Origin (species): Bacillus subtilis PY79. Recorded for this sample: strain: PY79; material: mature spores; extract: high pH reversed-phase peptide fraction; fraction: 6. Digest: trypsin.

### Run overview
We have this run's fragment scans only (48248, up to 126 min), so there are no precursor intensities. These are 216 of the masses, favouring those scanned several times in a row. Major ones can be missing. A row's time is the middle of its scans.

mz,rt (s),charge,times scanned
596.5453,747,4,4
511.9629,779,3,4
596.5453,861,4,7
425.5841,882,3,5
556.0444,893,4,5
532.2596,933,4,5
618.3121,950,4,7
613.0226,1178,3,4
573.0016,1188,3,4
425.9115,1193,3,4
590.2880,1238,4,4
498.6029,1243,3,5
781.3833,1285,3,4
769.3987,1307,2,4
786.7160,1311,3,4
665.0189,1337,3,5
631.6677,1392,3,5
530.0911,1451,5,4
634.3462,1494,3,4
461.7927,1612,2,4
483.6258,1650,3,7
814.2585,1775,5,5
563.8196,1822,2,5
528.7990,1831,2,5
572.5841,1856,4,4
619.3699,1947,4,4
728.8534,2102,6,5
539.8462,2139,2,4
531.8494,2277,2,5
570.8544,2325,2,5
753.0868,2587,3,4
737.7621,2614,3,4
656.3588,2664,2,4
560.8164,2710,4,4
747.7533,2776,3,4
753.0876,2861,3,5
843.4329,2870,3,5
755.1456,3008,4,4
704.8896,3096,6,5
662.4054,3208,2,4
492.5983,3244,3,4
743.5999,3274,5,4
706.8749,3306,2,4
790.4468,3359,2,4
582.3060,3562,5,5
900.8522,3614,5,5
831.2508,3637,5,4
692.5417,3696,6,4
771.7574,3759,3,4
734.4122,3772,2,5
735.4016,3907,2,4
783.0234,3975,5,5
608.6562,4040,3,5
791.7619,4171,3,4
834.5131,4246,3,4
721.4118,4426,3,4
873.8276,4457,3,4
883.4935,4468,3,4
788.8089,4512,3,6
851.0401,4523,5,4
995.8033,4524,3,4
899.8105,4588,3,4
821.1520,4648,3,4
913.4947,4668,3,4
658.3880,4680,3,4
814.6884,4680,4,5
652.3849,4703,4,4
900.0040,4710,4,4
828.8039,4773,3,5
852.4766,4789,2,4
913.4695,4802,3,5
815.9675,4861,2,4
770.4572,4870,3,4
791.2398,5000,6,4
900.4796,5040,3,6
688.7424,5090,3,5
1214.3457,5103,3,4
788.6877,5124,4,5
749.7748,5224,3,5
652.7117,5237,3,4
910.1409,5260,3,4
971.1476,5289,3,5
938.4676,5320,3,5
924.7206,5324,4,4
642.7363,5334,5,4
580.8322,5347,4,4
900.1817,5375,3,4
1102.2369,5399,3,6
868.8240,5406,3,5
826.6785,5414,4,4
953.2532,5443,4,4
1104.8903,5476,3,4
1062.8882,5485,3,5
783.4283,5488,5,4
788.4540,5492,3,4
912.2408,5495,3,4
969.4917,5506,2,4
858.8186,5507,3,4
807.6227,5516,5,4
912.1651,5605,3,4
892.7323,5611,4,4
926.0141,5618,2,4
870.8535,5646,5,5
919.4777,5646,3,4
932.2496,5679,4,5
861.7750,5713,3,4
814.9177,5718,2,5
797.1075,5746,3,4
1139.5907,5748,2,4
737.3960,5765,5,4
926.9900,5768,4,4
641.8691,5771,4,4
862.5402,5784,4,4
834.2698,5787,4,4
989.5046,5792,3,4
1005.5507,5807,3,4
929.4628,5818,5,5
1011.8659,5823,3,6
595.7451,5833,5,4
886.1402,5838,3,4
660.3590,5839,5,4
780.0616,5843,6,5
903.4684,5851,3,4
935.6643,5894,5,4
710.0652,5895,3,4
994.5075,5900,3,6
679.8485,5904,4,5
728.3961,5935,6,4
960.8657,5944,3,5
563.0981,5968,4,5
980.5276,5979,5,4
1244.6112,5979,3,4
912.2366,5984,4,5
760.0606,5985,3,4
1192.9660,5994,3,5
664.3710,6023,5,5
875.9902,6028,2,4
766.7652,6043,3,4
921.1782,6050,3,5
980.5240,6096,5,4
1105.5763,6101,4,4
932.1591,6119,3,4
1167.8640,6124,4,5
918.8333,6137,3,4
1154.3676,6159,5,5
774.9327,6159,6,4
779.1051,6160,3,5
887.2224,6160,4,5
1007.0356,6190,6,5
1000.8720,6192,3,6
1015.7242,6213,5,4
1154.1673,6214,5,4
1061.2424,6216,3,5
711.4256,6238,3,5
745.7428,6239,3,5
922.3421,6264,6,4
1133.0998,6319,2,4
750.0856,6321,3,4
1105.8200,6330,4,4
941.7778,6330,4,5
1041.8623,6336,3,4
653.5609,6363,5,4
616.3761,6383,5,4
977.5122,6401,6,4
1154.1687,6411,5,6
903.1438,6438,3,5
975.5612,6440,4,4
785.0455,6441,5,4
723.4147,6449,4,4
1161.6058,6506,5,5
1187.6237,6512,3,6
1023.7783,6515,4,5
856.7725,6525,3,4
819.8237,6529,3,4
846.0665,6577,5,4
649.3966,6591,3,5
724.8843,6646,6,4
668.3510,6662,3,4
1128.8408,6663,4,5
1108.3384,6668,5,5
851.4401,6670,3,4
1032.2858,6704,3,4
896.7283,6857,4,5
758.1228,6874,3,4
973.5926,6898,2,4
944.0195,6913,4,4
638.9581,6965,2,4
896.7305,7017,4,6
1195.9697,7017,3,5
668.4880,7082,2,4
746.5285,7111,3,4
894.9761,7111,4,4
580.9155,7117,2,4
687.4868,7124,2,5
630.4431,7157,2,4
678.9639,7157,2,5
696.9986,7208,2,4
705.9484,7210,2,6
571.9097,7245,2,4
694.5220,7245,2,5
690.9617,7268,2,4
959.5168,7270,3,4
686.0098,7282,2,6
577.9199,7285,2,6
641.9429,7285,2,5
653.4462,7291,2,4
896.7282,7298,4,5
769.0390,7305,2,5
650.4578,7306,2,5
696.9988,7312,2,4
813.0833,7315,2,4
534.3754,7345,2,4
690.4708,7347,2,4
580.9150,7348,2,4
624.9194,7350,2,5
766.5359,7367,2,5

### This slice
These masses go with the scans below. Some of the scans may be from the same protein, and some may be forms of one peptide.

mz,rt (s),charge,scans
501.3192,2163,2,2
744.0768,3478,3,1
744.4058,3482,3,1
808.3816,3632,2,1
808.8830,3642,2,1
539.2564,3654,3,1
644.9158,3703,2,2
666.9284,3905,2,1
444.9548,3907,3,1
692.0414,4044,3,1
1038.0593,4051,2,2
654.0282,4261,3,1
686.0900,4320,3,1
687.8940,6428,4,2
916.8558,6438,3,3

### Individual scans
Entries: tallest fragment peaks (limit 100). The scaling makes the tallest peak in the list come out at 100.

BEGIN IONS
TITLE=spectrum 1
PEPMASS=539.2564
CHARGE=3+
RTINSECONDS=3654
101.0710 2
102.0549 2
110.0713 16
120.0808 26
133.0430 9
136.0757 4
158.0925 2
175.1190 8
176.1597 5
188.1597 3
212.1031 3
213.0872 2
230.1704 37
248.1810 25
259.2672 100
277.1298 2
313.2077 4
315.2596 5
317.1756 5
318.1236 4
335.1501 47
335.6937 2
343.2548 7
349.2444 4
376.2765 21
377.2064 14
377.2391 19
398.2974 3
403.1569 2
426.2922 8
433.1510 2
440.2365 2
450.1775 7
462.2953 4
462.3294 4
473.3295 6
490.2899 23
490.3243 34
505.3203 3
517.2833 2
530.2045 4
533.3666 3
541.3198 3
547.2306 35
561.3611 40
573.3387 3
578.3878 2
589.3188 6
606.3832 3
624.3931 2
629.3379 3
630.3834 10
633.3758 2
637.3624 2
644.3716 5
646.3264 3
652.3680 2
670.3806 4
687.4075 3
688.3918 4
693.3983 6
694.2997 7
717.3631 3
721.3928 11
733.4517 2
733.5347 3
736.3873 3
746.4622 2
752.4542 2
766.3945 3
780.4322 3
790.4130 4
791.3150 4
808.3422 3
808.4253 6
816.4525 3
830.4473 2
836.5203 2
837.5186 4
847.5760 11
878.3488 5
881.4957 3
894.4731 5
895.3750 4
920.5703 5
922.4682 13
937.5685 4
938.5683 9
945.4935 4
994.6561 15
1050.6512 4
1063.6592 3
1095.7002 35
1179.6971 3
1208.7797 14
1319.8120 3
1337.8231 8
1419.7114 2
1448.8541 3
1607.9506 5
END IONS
Peptide call: [TMT6plex]-FLAC[Carbamidomethyl]SNFPDC[Carbamidomethyl]R
Confidence in the match: confident
Source protein: DNA topoisomerase 1 (topA, P39814)
Fragment matches:
mz,ion
175.1190,y1+
335.1501,y2+
450.1775,y3+
547.2306,y4+
694.2997,y5+
808.3422,y6+
895.3750,y7+
377.2391,b1+
490.3243,b2+
561.3611,b3+
721.3928,b4+
808.4253,b5+
922.4682,b6+
158.0925,y1-NH3+
318.1236,y2-NH3+
433.1510,y3-NH3+
530.2045,y4-NH3+
791.3150,y6-NH3+
878.3488,y7-NH3+
790.4130,b5-H2O+
349.2444,a1+
462.3294,a2+
533.3666,a3+
693.3983,a4+
780.4322,a5+
894.4731,a6+
120.0808,imm(F)
133.0430,imm(C(cam))
230.1704,whole tag
Looks chimeric with: [TMT6plex]-M[Oxidation]LPTQEITFNK[TMT6plex]K[TMT6plex] [z=4] - y1+ 376.2765, b2+ 490.2899, b4+ 688.3918, y2+ 733.5347, b5+ 816.4525, y3+ 847.5760, b6+ 945.4935, y5+ 1095.7002, y6+ 1208.7797, y7+ 1337.8231

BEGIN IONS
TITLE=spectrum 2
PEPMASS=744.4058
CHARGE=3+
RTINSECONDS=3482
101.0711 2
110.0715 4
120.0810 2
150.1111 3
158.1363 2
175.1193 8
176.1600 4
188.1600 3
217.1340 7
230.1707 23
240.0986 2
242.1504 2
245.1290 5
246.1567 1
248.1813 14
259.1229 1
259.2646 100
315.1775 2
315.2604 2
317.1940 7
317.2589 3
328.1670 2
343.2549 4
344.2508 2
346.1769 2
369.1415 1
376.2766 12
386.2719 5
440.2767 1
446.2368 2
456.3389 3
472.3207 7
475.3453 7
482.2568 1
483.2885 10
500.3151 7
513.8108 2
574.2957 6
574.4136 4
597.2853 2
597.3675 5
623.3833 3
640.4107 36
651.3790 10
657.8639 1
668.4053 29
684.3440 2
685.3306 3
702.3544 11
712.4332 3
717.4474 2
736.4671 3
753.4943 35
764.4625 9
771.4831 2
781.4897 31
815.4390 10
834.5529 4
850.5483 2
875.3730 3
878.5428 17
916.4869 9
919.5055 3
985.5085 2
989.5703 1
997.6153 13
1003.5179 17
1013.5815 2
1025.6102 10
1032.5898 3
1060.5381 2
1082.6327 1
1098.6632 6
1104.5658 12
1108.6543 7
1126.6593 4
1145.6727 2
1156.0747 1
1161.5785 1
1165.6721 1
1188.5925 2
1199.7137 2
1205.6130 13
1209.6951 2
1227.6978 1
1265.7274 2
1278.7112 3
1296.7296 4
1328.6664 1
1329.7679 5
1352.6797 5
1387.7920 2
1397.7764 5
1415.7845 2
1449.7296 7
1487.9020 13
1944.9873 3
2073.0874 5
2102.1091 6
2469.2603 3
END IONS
Peptide call: [TMT6plex]-RNPALPFTTSTLQQEAAR via the M+1 peak
Confidence in the match: fairly confident
Source protein: DNA topoisomerase 1 (topA, P39814)
Fragment matches:
mz,ion
175.1193,y1+
246.1567,y2+
317.1940,y3+
446.2368,y4+
574.2957,y5+
702.3544,y6+
815.4390,y7+
916.4869,y8+
1003.5179,y9+
1104.5658,y10+
1205.6130,y11+
1352.6797,y12+
1449.7296,y13+
386.2719,b1+
500.3151,b2+
597.3675,b3+
668.4053,b4+
781.4897,b5+
878.5428,b6+
1025.6102,b7+
1126.6593,b8+
1227.6978,b9+
1415.7845,b11+
684.3440,y6-H2O+
685.3306,y6-NH3+
985.5085,y9-H2O+
1188.5925,y11-NH3+
483.2885,b2-NH3+
242.1504,b2-NH3++
651.3790,b4-NH3+
764.4625,b5-NH3+
1108.6543,b8-H2O+
1209.6951,b9-H2O+
1296.7296,b10-H2O+
1397.7764,b11-H2O+
472.3207,a2+
640.4107,a4+
753.4943,a5+
850.5483,a6+
997.6153,a7+
1098.6632,a8+
1199.7137,a9+
1387.7920,a11+
217.1340,int(PF-CO)
245.1290,int(PF)
328.1670,int(PFT-H2O)
346.1769,int(PFT)
101.0711,imm(Q)
120.0810,imm(F)
230.1707,whole tag

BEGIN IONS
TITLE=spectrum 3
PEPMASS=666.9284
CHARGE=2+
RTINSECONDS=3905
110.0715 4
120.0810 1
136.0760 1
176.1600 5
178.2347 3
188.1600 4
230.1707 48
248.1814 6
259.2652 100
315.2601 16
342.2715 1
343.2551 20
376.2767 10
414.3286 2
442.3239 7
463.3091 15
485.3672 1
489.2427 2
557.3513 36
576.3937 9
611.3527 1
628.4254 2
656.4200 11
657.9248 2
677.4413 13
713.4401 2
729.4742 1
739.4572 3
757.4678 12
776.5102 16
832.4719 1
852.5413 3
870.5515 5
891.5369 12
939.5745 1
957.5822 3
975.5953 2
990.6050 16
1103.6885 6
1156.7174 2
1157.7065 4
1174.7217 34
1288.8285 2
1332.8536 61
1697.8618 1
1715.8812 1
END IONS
Peptide call: [TMT6plex]-IVDVTLSK[TMT6plex]
Confidence in the match: confident
Source protein: Porphobilinogen deaminase (hemC, P16616)
Fragment matches:
mz,ion
376.2767,y1+
463.3091,y2+
576.3937,y3+
677.4413,y4+
776.5102,y5+
891.5369,y6+
990.6050,y7+
343.2551,b1+
442.3239,b2+
557.3513,b3+
656.4200,b4+
757.4678,b5+
870.5515,b6+
957.5822,b7+
739.4572,b5-H2O+
852.5413,b6-H2O+
939.5745,b7-H2O+
315.2601,a1+
414.3286,a2+
628.4254,a4+
729.4742,a5+
657.9248,prec-H2O++
1332.8536,prec+
230.1707,whole tag

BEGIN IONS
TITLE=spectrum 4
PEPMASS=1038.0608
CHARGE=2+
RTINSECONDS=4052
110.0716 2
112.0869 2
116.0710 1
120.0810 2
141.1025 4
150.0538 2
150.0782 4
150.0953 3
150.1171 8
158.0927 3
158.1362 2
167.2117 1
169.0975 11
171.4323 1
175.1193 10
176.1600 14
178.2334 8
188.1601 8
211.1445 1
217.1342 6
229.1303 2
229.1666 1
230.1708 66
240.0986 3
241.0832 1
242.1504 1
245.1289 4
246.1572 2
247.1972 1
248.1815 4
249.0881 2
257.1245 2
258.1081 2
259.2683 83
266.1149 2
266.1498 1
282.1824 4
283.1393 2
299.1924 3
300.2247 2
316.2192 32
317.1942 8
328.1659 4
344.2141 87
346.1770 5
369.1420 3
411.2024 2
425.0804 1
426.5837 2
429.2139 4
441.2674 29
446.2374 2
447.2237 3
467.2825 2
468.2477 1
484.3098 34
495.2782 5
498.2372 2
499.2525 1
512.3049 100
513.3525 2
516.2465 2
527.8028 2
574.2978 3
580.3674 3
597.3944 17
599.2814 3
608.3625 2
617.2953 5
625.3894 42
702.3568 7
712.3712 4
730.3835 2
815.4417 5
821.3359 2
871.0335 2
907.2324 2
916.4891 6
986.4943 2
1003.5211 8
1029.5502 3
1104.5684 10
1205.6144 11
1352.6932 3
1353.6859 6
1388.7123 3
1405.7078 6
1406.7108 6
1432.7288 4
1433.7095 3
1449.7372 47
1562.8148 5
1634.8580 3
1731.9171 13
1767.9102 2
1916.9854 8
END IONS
Peptide call: [TMT6plex]-NPALPFTTSTLQQEAAR via the M+1 peak
Confidence in the match: confident
Source protein: DNA topoisomerase 1 (topA, P39814)
Fragment matches:
mz,ion
175.1193,y1+
246.1572,y2+
317.1942,y3+
446.2374,y4+
574.2978,y5+
702.3568,y6+
815.4417,y7+
916.4891,y8+
1003.5211,y9+
1104.5684,y10+
1205.6144,y11+
1352.6932,y12+
1449.7372,y13+
1562.8148,y14+
344.2141,b1+
441.2674,b2+
512.3049,b3+
625.3894,b4+
158.0927,y1-NH3+
229.1303,y2-NH3+
429.2139,y4-NH3+
986.4943,y9-NH3+
495.2782,b3-NH3+
608.3625,b4-NH3+
316.2192,a1+
484.3098,a3+
597.3944,a4+
141.1025,int(PA-CO)
169.0975,int(PA)
211.1445,int(LP)
217.1342,int(PF-CO)
240.0986,int(QE-H2O)
242.1504,int(LQ)
245.1289,int(PF)
257.1245,int(QQ)
258.1081,int(QE)
282.1824,int(PAL)
328.1659,int(PFT-H2O)
346.1770,int(PFT)
447.2237,int(PFTT)
499.2525,int(LQQE)
112.0869,imm(R-NH3)
120.0810,imm(F)
230.1708,whole tag
1353.6859,y12+ isotope

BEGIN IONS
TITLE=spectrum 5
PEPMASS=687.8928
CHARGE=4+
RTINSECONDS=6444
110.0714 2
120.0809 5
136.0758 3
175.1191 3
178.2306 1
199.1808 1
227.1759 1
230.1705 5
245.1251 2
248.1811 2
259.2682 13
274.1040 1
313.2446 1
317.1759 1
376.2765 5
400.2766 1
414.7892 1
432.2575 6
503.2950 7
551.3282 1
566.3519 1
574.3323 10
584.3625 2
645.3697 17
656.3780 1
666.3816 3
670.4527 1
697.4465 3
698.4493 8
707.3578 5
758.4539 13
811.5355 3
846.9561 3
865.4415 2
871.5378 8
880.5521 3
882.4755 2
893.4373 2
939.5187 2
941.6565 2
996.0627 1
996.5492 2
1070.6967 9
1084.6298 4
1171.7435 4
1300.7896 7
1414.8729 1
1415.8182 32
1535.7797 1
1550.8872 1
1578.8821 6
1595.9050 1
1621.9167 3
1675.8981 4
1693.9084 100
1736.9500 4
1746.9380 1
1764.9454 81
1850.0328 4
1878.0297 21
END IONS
Peptide call: [TMT6plex]-LQK[TMT6plex]LETEDYDAIILAAAGLSR
Confidence in the match: confident
Source protein: Porphobilinogen deaminase (hemC, P16616)
Fragment matches:
mz,ion
175.1191,y1+
432.2575,y4+
503.2950,y5+
574.3323,y6+
645.3697,y7+
758.4539,y8+
871.5378,y9+
414.7892,b3++
941.6565,b4+
1070.6967,b5+
1171.7435,b6+
1300.7896,b7+
1415.8182,b8+
1578.8821,b9+
1693.9084,b10+
1764.9454,b11+
1878.0297,b12+
939.5187,b12++
996.0627,b13++
245.1251,y2-NH3+
1675.8981,b10-H2O+
1746.9380,b11-H2O+
1550.8872,a9+
1736.9500,a11+
1850.0328,a12+
199.1808,int(II-CO)
227.1759,int(II)
136.0758,imm(Y)
230.1705,whole tag

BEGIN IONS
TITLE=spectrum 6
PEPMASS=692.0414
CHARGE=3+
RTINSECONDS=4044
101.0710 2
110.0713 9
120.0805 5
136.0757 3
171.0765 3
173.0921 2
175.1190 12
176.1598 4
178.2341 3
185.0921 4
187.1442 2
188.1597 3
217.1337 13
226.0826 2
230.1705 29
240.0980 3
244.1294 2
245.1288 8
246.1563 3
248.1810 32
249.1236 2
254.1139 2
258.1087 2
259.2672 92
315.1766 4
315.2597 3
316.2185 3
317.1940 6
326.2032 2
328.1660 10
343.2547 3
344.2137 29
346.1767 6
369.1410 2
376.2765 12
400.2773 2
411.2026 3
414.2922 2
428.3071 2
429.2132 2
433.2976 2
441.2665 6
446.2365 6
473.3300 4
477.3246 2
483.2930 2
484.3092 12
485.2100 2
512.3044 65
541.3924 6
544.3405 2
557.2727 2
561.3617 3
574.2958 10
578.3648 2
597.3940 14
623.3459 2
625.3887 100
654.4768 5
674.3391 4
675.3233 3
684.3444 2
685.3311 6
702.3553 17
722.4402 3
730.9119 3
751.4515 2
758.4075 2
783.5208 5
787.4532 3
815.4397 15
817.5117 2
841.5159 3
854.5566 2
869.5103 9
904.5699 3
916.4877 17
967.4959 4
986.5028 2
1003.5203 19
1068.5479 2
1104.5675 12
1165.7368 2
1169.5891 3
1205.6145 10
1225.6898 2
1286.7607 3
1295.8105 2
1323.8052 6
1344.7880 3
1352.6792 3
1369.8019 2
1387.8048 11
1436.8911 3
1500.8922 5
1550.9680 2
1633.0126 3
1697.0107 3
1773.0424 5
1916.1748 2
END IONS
Peptide call: [TMT6plex]-NPALPFTTSTLQQEAAR
Confidence in the match: confident
Source protein: DNA topoisomerase 1 (topA, P39814)
Fragment matches:
mz,ion
175.1190,y1+
246.1563,y2+
317.1940,y3+
446.2365,y4+
574.2958,y5+
702.3553,y6+
815.4397,y7+
916.4877,y8+
1003.5203,y9+
1104.5675,y10+
1205.6145,y11+
1352.6792,y12+
344.2137,b1+
441.2665,b2+
512.3044,b3+
625.3887,b4+
722.4402,b5+
869.5103,b6+
429.2132,y4-NH3+
557.2727,y5-NH3+
684.3444,y6-H2O+
685.3311,y6-NH3+
316.2185,a1+
484.3092,a3+
597.3940,a4+
841.5159,a6+
217.1337,int(PF-CO)
240.0980,int(QE-H2O)
245.1288,int(PF)
249.1236,int(FT)
258.1087,int(QE)
328.1660,int(PFT-H2O)
346.1767,int(PFT)
101.0710,imm(Q)
120.0805,imm(F)
230.1705,whole tag

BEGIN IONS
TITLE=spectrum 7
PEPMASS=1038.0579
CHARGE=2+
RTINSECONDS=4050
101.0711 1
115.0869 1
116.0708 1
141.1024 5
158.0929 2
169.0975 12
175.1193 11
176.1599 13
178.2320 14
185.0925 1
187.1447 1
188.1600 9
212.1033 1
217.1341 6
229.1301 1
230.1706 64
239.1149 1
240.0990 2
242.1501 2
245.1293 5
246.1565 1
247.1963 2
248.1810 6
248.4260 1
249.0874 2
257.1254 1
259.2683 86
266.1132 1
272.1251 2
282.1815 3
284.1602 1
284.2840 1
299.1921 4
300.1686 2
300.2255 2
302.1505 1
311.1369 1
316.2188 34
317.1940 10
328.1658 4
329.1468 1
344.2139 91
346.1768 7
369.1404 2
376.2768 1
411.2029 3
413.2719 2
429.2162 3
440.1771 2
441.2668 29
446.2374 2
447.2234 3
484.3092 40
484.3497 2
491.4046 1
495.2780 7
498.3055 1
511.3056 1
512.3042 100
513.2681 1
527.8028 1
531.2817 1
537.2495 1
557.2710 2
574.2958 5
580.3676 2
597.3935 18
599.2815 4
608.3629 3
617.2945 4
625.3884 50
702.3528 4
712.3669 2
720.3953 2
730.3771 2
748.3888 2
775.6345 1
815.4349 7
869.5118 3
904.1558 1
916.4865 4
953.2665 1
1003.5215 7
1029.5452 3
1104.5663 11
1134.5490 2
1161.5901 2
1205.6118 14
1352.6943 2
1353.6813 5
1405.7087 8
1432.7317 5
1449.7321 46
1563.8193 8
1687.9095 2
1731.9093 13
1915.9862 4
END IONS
Peptide call: [TMT6plex]-NPALPFTTSTLQQEAAR via the M+1 peak
Confidence in the match: confident
Source protein: DNA topoisomerase 1 (topA, P39814)
Fragment matches:
mz,ion
175.1193,y1+
246.1565,y2+
317.1940,y3+
446.2374,y4+
574.2958,y5+
702.3528,y6+
815.4349,y7+
916.4865,y8+
1003.5215,y9+
1104.5663,y10+
1205.6118,y11+
1352.6943,y12+
1449.7321,y13+
344.2139,b1+
441.2668,b2+
512.3042,b3+
625.3884,b4+
869.5118,b6+
158.0929,y1-NH3+
229.1301,y2-NH3+
300.1686,y3-NH3+
557.2710,y5-NH3+
495.2780,b3-NH3+
608.3629,b4-NH3+
316.2188,a1+
413.2719,a2+
484.3092,a3+
597.3935,a4+
141.1024,int(PA-CO)
169.0975,int(PA)
217.1341,int(PF-CO)
242.1501,int(LQ)
245.1293,int(PF)
257.1254,int(QQ)
272.1251,int(EAA)
282.1815,int(PAL)
311.1369,int(QEA-H2O)
328.1658,int(PFT-H2O)
329.1468,int(QEA)
346.1768,int(PFT)
447.2234,int(PFTT)
101.0711,imm(Q)
230.1706,whole tag

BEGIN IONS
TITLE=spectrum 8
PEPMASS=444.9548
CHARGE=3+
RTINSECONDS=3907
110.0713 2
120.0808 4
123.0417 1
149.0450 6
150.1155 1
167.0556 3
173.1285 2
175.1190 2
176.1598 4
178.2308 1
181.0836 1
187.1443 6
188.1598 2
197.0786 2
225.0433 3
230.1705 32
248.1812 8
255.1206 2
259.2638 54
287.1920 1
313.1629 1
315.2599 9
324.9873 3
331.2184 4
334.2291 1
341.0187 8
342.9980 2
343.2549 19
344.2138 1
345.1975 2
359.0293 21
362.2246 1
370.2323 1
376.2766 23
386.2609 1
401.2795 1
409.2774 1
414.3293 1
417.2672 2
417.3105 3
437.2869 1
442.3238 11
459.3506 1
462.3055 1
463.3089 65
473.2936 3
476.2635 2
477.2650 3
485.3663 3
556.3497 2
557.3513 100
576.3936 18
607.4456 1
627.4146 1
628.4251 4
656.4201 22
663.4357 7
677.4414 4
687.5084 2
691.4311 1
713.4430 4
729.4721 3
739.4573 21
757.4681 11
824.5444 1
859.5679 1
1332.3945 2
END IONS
Same neutral mass as scan 3, at another charge and at about the same time. Shared peaks include that scan's b2+, b3+, b4+, b5+, y1+, y2+, y3+ and y4+.
Peptide call: [TMT6plex]-IVDVTLSK[TMT6plex]
Confidence in the match: confident
Source protein: Porphobilinogen deaminase (hemC, P16616)
Fragment matches:
mz,ion
376.2766,y1+
463.3089,y2+
576.3936,y3+
677.4414,y4+
343.2549,b1+
442.3238,b2+
557.3513,b3+
656.4201,b4+
757.4681,b5+
739.4573,b5-H2O+
315.2599,a1+
414.3293,a2+
628.4251,a4+
729.4721,a5+
230.1705,whole tag

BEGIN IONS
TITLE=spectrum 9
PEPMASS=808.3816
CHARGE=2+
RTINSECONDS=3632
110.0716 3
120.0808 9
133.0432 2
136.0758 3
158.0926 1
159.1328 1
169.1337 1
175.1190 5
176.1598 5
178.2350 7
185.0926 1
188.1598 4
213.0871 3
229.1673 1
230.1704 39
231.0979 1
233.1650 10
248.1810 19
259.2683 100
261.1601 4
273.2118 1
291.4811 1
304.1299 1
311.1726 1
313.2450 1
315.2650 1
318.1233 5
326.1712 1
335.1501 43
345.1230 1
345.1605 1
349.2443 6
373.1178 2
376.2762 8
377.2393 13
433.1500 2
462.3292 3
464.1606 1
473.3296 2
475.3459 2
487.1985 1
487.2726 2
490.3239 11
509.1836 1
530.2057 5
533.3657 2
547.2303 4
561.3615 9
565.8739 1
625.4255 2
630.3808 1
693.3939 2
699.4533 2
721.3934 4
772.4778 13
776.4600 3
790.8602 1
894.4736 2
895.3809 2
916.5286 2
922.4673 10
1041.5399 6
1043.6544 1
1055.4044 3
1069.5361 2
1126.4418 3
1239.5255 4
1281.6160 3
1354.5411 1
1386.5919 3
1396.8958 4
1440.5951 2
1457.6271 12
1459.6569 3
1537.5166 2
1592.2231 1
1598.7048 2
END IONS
Same neutral mass as scan 1, in a different charge state and at about the same time. Recurring here: scan 1's b2+, b3+, b4+, b6+, y1+, y2+, y4+ and y7+.
Peptide call: [TMT6plex]-FLAC[Carbamidomethyl]SNFPDC[Carbamidomethyl]R
Confidence in the match: confident
Source protein: DNA topoisomerase 1 (topA, P39814)
Fragment matches:
mz,ion
175.1190,y1+
335.1501,y2+
547.2303,y4+
895.3809,y7+
1055.4044,y8+
1126.4418,y9+
1239.5255,y10+
377.2393,b1+
490.3239,b2+
561.3615,b3+
721.3934,b4+
922.4673,b6+
1069.5361,b7+
1281.6160,b9+
158.0926,y1-NH3+
318.1233,y2-NH3+
433.1500,y3-NH3+
530.2057,y4-NH3+
349.2443,a1+
462.3292,a2+
533.3657,a3+
693.3939,a4+
894.4736,a6+
1041.5399,a7+
345.1605,int(LAC[Carbamidomethyl])
373.1178,int(PDC[Carbamidomethyl])
509.1836,int(C[Carbamidomethyl]SNF)
120.0808,imm(F)
133.0432,imm(C(cam))
230.1704,whole tag

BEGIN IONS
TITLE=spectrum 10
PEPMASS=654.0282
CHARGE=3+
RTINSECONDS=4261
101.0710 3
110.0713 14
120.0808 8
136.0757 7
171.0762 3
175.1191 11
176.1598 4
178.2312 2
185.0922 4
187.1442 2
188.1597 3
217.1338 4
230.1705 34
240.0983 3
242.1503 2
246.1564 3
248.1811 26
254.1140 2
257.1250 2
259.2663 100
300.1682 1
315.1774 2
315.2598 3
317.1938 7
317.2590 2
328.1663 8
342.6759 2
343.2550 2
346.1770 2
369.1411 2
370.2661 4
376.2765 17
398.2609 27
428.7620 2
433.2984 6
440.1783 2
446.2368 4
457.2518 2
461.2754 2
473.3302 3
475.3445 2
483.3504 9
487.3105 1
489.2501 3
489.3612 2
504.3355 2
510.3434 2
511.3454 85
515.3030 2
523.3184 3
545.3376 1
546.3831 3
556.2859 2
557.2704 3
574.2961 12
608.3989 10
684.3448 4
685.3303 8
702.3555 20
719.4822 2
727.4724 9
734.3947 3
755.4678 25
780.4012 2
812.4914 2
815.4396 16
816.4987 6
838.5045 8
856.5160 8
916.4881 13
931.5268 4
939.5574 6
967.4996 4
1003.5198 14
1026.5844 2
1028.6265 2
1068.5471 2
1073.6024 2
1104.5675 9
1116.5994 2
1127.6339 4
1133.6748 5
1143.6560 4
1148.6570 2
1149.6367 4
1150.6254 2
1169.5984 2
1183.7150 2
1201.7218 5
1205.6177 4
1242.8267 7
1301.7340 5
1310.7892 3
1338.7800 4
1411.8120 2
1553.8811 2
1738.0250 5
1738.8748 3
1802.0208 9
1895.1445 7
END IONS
Compared with scan 6, the neutral mass is about 114.04 Da lighter. Recurring here: scan 6's y4+, y5+, y6+, y7+, y8+, y9+, y10+ and y11+. Shifted by that mass: that scan's b3+ to 398.2609 (b2+ here), b4+ to 511.3454 (b3+ here), b5+ to 608.3989 (b4+ here), b6+ to 755.4678 (b5+ here).
Peptide call: [TMT6plex]-PALPFTTSTLQQEAAR
Confidence in the match: confident
Source protein: DNA topoisomerase 1 (topA, P39814)
Fragment matches:
mz,ion
175.1191,y1+
246.1564,y2+
317.1938,y3+
446.2368,y4+
574.2961,y5+
702.3555,y6+
815.4396,y7+
916.4881,y8+
1003.5198,y9+
1104.5675,y10+
1205.6177,y11+
398.2609,b2+
511.3454,b3+
608.3989,b4+
755.4678,b5+
856.5160,b6+
300.1682,y3-NH3+
556.2859,y5-H2O+
557.2704,y5-NH3+
684.3448,y6-H2O+
685.3303,y6-NH3+
342.6759,y6-H2O++
838.5045,b6-H2O+
939.5574,b7-H2O+
1026.5844,b8-H2O+
1127.6339,b9-H2O+
370.2661,a2+
483.3504,a3+
727.4724,a5+
242.1503,int(LQ)
257.1250,int(QQ)
328.1663,int(PFT-H2O)
346.1770,int(PFT)
101.0710,imm(Q)
120.0808,imm(F)
230.1705,whole tag

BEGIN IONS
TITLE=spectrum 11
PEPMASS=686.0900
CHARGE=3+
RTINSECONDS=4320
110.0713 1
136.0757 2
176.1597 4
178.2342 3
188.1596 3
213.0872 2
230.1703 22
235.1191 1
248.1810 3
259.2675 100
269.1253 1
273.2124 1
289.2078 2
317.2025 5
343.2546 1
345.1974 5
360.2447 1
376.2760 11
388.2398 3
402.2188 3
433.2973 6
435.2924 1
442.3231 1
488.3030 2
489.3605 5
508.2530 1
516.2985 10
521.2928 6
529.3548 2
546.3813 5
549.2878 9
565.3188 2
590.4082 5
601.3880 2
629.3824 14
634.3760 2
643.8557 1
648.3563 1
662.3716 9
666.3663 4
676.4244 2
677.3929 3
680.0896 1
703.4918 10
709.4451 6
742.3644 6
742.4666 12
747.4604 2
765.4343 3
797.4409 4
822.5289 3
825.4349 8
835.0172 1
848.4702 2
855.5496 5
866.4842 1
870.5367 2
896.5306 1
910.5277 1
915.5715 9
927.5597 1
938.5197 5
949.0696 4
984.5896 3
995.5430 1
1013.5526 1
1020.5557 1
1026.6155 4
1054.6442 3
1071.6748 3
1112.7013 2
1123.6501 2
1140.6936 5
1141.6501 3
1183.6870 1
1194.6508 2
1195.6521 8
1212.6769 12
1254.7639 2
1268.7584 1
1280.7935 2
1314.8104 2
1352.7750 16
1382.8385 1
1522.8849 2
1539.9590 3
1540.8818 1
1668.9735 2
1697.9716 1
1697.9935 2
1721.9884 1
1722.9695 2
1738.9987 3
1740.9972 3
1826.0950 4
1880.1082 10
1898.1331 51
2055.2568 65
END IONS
Peptide call: [TMT6plex]-SAQLLIERPDLTIK[TMT6plex] via the M+1 peak
Confidence in the match: confident
Source protein: Porphobilinogen deaminase (hemC, P16616)
Fragment matches:
mz,ion
376.2760,y1+
489.3605,y2+
590.4082,y3+
703.4918,y4+
915.5715,y6+
1071.6748,y7+
1539.9590,y11+
317.2025,b1+
388.2398,b2+
516.2985,b3+
629.3824,b4+
742.4666,b5+
855.5496,b6+
984.5896,b7+
1140.6936,b8+
1352.7750,b10+
1054.6442,y7-NH3+
1183.6870,y8-NH3+
289.2078,a1+
360.2447,a2+
488.3030,a3+
601.3880,a4+
1112.7013,a8+
2055.2568,prec+
230.1703,whole tag

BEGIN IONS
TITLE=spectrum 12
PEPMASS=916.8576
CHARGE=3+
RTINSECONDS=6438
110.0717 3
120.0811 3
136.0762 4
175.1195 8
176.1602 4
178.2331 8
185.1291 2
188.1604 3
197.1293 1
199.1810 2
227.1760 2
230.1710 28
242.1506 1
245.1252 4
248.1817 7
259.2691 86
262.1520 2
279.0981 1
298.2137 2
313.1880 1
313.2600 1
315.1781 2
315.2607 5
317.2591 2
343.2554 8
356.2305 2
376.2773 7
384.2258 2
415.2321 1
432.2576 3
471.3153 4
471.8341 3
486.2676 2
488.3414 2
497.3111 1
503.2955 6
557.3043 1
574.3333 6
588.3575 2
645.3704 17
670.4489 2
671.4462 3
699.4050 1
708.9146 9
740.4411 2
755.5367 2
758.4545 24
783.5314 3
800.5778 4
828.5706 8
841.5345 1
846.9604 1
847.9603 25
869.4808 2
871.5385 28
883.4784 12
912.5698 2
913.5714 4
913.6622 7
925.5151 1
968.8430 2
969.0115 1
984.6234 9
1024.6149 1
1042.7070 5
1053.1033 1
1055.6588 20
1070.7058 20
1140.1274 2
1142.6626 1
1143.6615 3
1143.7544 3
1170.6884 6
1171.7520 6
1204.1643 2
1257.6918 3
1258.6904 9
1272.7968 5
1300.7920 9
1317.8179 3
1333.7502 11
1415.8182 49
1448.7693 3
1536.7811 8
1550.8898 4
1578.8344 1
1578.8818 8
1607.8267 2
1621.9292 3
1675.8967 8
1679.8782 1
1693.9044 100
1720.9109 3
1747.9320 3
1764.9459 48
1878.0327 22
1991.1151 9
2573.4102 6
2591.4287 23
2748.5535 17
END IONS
Same neutral mass as scan 5, in a different charge state and at about the same time. Recurring here: that scan's b12+, y1+, y4+, y5+, y6+, y7+, y8+ and y9+.
Peptide call: [TMT6plex]-LQK[TMT6plex]LETEDYDAIILAAAGLSR
Confidence in the match: confident
Source protein: Porphobilinogen deaminase (hemC, P16616)
Fragment matches:
mz,ion
175.1195,y1+
262.1520,y2+
432.2576,y4+
503.2955,y5+
574.3333,y6+
645.3704,y7+
758.4545,y8+
871.5385,y9+
984.6234,y10+
1055.6588,y11+
1170.6884,y12+
1333.7502,y13+
1448.7693,y14+
343.2554,b1+
471.3153,b2+
828.5706,b3+
1070.7058,b5+
1171.7520,b6+
1300.7920,b7+
1415.8182,b8+
1578.8818,b9+
1693.9044,b10+
1764.9459,b11+
1878.0327,b12+
1991.1151,b13+
245.1252,y2-NH3+
415.2321,y4-NH3+
486.2676,y5-NH3+
557.3043,y6-NH3+
740.4411,y8-H2O+
699.4050,b8-H2O++
1675.8967,b10-H2O+
1747.9320,b11-NH3+
315.2607,a1+
800.5778,a3+
1042.7070,a5+
1143.7544,a6+
1272.7968,a7+
1550.8898,a9+
2748.5535,prec+
185.1291,int(AI)
199.1810,int(II-CO)
227.1760,int(II)
242.1506,int(AGL)
279.0981,int(DY)
298.2137,int(AII)
313.1880,int(AAGL)
136.0762,imm(Y)
230.1710,whole tag

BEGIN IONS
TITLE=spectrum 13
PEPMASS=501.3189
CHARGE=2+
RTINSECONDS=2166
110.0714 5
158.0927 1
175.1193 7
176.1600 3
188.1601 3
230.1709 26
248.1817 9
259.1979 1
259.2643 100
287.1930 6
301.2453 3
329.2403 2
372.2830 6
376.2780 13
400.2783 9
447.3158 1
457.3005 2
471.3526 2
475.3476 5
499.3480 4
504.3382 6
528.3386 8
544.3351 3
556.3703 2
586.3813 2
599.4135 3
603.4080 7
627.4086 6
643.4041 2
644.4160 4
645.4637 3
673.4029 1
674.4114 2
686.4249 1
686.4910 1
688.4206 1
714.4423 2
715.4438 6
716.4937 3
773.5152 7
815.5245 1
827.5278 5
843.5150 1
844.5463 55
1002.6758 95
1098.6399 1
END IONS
Peptide call: [TMT6plex]-VQSVALR
Confidence in the match: fairly confident
Source protein: DNA topoisomerase 1 (topA, P39814)
Fragment matches:
mz,ion
175.1193,y1+
673.4029,y6+
329.2403,b1+
457.3005,b2+
544.3351,b3+
643.4041,b4+
714.4423,b5+
827.5278,b6+
158.0927,y1-NH3+
301.2453,a1+
230.1709,whole tag

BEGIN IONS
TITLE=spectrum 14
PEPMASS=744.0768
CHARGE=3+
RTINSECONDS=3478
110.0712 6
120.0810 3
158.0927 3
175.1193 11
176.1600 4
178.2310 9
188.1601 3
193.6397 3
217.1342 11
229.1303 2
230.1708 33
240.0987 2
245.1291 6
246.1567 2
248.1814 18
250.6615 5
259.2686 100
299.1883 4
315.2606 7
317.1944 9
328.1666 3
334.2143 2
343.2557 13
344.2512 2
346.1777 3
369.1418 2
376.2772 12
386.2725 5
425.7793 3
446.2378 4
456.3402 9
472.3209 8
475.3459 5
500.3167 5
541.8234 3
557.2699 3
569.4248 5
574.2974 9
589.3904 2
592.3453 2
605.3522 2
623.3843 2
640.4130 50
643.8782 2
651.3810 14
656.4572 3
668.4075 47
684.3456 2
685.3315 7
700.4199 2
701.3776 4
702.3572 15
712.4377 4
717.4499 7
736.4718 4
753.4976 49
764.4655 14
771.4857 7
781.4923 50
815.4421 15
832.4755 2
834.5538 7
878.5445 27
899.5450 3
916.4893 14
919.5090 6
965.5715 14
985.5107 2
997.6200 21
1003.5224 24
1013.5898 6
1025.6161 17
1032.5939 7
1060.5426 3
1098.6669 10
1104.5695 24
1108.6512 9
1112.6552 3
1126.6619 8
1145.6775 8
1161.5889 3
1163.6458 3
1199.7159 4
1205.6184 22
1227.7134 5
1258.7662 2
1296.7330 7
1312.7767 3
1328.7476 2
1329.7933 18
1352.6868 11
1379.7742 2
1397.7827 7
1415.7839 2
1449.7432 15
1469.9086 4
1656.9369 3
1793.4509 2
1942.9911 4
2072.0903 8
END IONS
Relative to scan 6, the neutral mass is about 156.11 Da heavier. The peaks in common include that scan's y5+, y6+, y7+, y8+, y9+, y10+, y11+ and y12+. Shifted by that mass: that scan's b1+ to 500.3167 (b2+ here), b3+ to 668.4075 (b4+ here), b4+ to 781.4923 (b5+ here), b5+ to 878.5445 (b6+ here), b6+ to 1025.6161 (b7+ here).
Peptide call: [TMT6plex]-RNPALPFTTSTLQQEAAR
Confidence in the match: confident
Source protein: DNA topoisomerase 1 (topA, P39814)
Fragment matches:
mz,ion
175.1193,y1+
246.1567,y2+
317.1944,y3+
446.2378,y4+
574.2974,y5+
702.3572,y6+
815.4421,y7+
916.4893,y8+
1003.5224,y9+
1104.5695,y10+
1205.6184,y11+
1352.6868,y12+
1449.7432,y13+
386.2725,b1+
193.6397,b1++
500.3167,b2+
250.6615,b2++
299.1883,b3++
668.4075,b4+
781.4923,b5+
878.5445,b6+
1025.6161,b7+
1126.6619,b8+
1227.7134,b9+
1415.7839,b11+
1656.9369,b13+
158.0927,y1-NH3+
229.1303,y2-NH3+
557.2699,y5-NH3+
684.3456,y6-H2O+
685.3315,y6-NH3+
985.5107,y9-H2O+
651.3810,b4-NH3+
764.4655,b5-NH3+
1108.6512,b8-H2O+
605.3522,b9-H2O++
1296.7330,b10-H2O+
1397.7827,b11-H2O+
472.3209,a2+
640.4130,a4+
753.4976,a5+
997.6200,a7+
1098.6669,a8+
1199.7159,a9+
217.1342,int(PF-CO)
245.1291,int(PF)
328.1666,int(PFT-H2O)
346.1777,int(PFT)
120.0810,imm(F)
230.1708,whole tag
Looks chimeric with: [TMT6plex]-IILSDQNVK[TMT6plex] [z=2] - y1+ 376.2772, b2+ 456.3402, y2+ 475.3459, b3+ 569.4248, y3+ 589.3904, b4+ 656.4572, y4+ 717.4499, b5+ 771.4857, y5+ 832.4755, b6+ 899.5450, y6+ 919.5090, b7+ 1013.5898, y7+ 1032.5939, b8+ 1112.6552, y8+ 1145.6775

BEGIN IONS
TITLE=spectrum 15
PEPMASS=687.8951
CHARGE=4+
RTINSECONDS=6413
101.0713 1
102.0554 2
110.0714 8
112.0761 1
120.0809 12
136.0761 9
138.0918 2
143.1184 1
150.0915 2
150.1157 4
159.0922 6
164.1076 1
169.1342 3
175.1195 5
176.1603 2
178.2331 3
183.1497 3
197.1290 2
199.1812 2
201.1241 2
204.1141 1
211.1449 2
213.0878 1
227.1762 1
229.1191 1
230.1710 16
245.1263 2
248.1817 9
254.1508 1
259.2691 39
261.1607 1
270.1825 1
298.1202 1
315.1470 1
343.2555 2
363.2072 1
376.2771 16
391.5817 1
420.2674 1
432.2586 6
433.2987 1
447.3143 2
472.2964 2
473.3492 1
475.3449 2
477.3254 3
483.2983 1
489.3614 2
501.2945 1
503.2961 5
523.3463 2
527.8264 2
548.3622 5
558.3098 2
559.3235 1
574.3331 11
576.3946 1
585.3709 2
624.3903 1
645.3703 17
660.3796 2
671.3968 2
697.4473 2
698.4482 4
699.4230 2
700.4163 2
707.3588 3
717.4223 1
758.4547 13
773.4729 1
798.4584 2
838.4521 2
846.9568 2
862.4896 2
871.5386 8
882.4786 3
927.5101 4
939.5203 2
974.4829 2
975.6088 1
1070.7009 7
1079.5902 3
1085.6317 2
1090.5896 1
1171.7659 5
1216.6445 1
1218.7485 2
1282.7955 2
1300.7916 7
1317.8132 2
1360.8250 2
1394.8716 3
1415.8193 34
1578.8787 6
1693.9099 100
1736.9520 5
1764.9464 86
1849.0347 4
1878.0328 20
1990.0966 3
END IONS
The same neutral mass as scan 12, in a different charge state and at about the same time. Shared peaks include that scan's b12+, y1+, y4+, y5+, y6+, y7+, y8+ and y9+.
Peptide call: [TMT6plex]-LQK[TMT6plex]LETEDYDAIILAAAGLSR
Confidence in the match: confident
Source protein: Porphobilinogen deaminase (hemC, P16616)
Fragment matches:
mz,ion
175.1195,y1+
432.2586,y4+
503.2961,y5+
574.3331,y6+
645.3703,y7+
758.4547,y8+
871.5386,y9+
343.2555,b1+
1070.7009,b5+
1300.7916,b7+
1415.8193,b8+
1578.8787,b9+
1693.9099,b10+
1764.9464,b11+
1878.0328,b12+
939.5203,b12++
245.1263,y2-NH3+
838.4521,b10-H2O++
1736.9520,a11+
199.1812,int(II-CO)
201.1241,int(LS)
227.1762,int(II)
101.0713,imm(Q)
102.0554,imm(E)
136.0761,imm(Y)
230.1710,whole tag

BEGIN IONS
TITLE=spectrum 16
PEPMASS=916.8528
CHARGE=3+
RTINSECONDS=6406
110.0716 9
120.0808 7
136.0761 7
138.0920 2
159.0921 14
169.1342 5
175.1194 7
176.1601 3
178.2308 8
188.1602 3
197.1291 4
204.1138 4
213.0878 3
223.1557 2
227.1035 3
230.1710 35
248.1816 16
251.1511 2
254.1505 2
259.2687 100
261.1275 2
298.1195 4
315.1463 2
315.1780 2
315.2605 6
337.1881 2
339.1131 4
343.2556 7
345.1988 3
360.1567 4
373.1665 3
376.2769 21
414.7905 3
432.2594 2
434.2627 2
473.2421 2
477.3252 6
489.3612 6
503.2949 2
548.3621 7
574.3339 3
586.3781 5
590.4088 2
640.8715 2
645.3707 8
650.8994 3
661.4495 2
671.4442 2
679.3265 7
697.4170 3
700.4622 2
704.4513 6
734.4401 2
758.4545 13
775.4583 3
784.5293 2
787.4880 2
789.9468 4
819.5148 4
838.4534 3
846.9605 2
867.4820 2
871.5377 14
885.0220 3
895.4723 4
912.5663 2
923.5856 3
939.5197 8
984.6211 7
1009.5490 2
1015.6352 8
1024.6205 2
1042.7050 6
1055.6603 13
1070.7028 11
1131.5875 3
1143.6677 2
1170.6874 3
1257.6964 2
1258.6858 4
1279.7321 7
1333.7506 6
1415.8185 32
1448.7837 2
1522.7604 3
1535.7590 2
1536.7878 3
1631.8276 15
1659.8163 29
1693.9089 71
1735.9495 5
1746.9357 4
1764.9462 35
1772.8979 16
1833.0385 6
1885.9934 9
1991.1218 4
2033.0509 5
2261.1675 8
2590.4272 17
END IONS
Same neutral mass as scan 5, in a different charge state. Recurring here: scan 5's b12++, y1+, y4+, y5+, y6+, y7+, y8+ and y9+.
Peptide call: [TMT6plex]-LQK[TMT6plex]LETEDYDAIILAAAGLSR
Confidence in the match: confident
Source protein: Porphobilinogen deaminase (hemC, P16616)
Fragment matches:
mz,ion
175.1194,y1+
432.2594,y4+
503.2949,y5+
574.3339,y6+
645.3707,y7+
758.4545,y8+
871.5377,y9+
984.6211,y10+
1055.6603,y11+
1170.6874,y12+
1333.7506,y13+
1448.7837,y14+
343.2556,b1+
414.7905,b3++
1070.7028,b5+
586.3781,b6++
650.8994,b7++
1415.8185,b8+
789.9468,b9++
1693.9089,b10+
1764.9462,b11+
939.5197,b12++
1991.1218,b13+
838.4534,b10-H2O++
1746.9357,b11-H2O+
315.2605,a1+
1042.7050,a5+
136.0761,imm(Y)
230.1710,whole tag

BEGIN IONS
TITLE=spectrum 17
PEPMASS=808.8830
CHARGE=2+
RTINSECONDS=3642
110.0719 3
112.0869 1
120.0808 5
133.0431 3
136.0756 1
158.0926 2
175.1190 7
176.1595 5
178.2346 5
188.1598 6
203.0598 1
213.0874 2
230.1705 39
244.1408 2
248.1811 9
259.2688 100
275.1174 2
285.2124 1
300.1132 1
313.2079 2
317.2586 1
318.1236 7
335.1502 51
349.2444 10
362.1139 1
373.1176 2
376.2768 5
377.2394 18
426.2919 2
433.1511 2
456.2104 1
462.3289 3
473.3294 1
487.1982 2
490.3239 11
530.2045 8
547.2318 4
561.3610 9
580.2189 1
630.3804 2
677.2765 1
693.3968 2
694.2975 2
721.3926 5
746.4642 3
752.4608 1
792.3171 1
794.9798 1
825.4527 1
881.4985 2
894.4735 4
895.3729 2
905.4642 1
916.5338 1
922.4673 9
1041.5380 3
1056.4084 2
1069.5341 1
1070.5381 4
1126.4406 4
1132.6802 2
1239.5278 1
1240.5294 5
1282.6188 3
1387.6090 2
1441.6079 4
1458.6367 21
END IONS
Peptide call: [TMT6plex]-FLAC[Carbamidomethyl]SNFPDC[Carbamidomethyl]R via the M+1 peak
Confidence in the match: confident
Source protein: DNA topoisomerase 1 (topA, P39814)
Fragment matches:
mz,ion
175.1190,y1+
335.1502,y2+
547.2318,y4+
694.2975,y5+
895.3729,y7+
1126.4406,y9+
1239.5278,y10+
377.2394,b1+
490.3239,b2+
561.3610,b3+
721.3926,b4+
922.4673,b6+
1069.5341,b7+
158.0926,y1-NH3+
318.1236,y2-NH3+
433.1511,y3-NH3+
530.2045,y4-NH3+
677.2765,y5-NH3+
349.2444,a1+
462.3289,a2+
693.3968,a4+
894.4735,a6+
1041.5380,a7+
362.1139,int(C[Carbamidomethyl]SN)
373.1176,int(PDC[Carbamidomethyl])
112.0869,imm(R-NH3)
120.0808,imm(F)
133.0431,imm(C(cam))
230.1705,whole tag
1070.5381,b7+ isotope
1240.5294,y10+ isotope

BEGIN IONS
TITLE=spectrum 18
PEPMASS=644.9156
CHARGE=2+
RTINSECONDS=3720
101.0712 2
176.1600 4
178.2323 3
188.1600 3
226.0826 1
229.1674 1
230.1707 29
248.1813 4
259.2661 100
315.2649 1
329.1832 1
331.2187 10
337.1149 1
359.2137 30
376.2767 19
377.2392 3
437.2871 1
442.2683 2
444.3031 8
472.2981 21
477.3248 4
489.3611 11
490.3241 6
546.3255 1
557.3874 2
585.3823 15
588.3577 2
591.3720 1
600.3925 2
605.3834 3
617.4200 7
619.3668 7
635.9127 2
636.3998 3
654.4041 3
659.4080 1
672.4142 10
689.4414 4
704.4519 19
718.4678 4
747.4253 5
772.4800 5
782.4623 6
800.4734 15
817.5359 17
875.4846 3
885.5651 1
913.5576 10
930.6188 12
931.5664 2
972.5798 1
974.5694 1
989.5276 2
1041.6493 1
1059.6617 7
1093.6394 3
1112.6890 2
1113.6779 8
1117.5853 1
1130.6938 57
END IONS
Peptide call: [TMT6plex]-EILSQLK[TMT6plex]
Confidence in the match: confident
Source protein: DNA topoisomerase 1 (topA, P39814)
Fragment matches:
mz,ion
376.2767,y1+
489.3611,y2+
617.4200,y3+
704.4519,y4+
817.5359,y5+
930.6188,y6+
359.2137,b1+
472.2981,b2+
585.3823,b3+
672.4142,b4+
800.4734,b5+
913.5576,b6+
600.3925,y3-NH3+
654.4041,b4-H2O+
782.4623,b5-H2O+
331.2187,a1+
444.3031,a2+
557.3874,a3+
772.4800,a5+
885.5651,a6+
635.9127,prec-H2O++
636.3998,prec-NH3++
329.1832,int(LSQ)
442.2683,int(ILSQ)
101.0712,imm(Q)
230.1707,whole tag

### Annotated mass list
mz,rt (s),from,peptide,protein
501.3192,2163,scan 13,[TMT6plex]-VQSVALR,topA
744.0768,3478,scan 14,[TMT6plex]-RNPALPFTTSTLQQEAAR,topA
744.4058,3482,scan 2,[TMT6plex]-RNPALPFTTSTLQQEAAR via the M+1 peak,topA
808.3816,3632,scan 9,[TMT6plex]-FLAC[Carbamidomethyl]SNFPDC[Carbamidomethyl]R,topA
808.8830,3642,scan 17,[TMT6plex]-FLAC[Carbamidomethyl]SNFPDC[Carbamidomethyl]R via the M+1 peak,topA
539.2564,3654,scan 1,[TMT6plex]-FLAC[Carbamidomethyl]SNFPDC[Carbamidomethyl]R,topA
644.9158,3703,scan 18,[TMT6plex]-EILSQLK[TMT6plex],topA
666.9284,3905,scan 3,[TMT6plex]-IVDVTLSK[TMT6plex],hemC
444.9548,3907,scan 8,[TMT6plex]-IVDVTLSK[TMT6plex],hemC
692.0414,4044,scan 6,[TMT6plex]-NPALPFTTSTLQQEAAR,topA
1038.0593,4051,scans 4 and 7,[TMT6plex]-NPALPFTTSTLQQEAAR via the M+1 peak,topA
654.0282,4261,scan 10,[TMT6plex]-PALPFTTSTLQQEAAR,topA
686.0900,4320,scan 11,[TMT6plex]-SAQLLIERPDLTIK[TMT6plex] via the M+1 peak,hemC
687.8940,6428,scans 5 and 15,[TMT6plex]-LQK[TMT6plex]LETEDYDAIILAAAGLSR,hemC
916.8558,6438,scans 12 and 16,[TMT6plex]-LQK[TMT6plex]LETEDYDAIILAAAGLSR,hemC

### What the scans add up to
- Scans 1, 2, 4, 6, 7, 9, 10, 13, 14, 17 and 18: 6 peptides of DNA topoisomerase 1 (topA, P39814). These scans cover residues 167-173, 226-232, 248-265 and 596-606 of its 691 residues.
- Scans 3, 5, 8, 11, 12, 15 and 16: 3 peptides of Porphobilinogen deaminase (hemC, P16616). These scans cover residues 47-54, 132-145 and 155-175 of its 314 residues.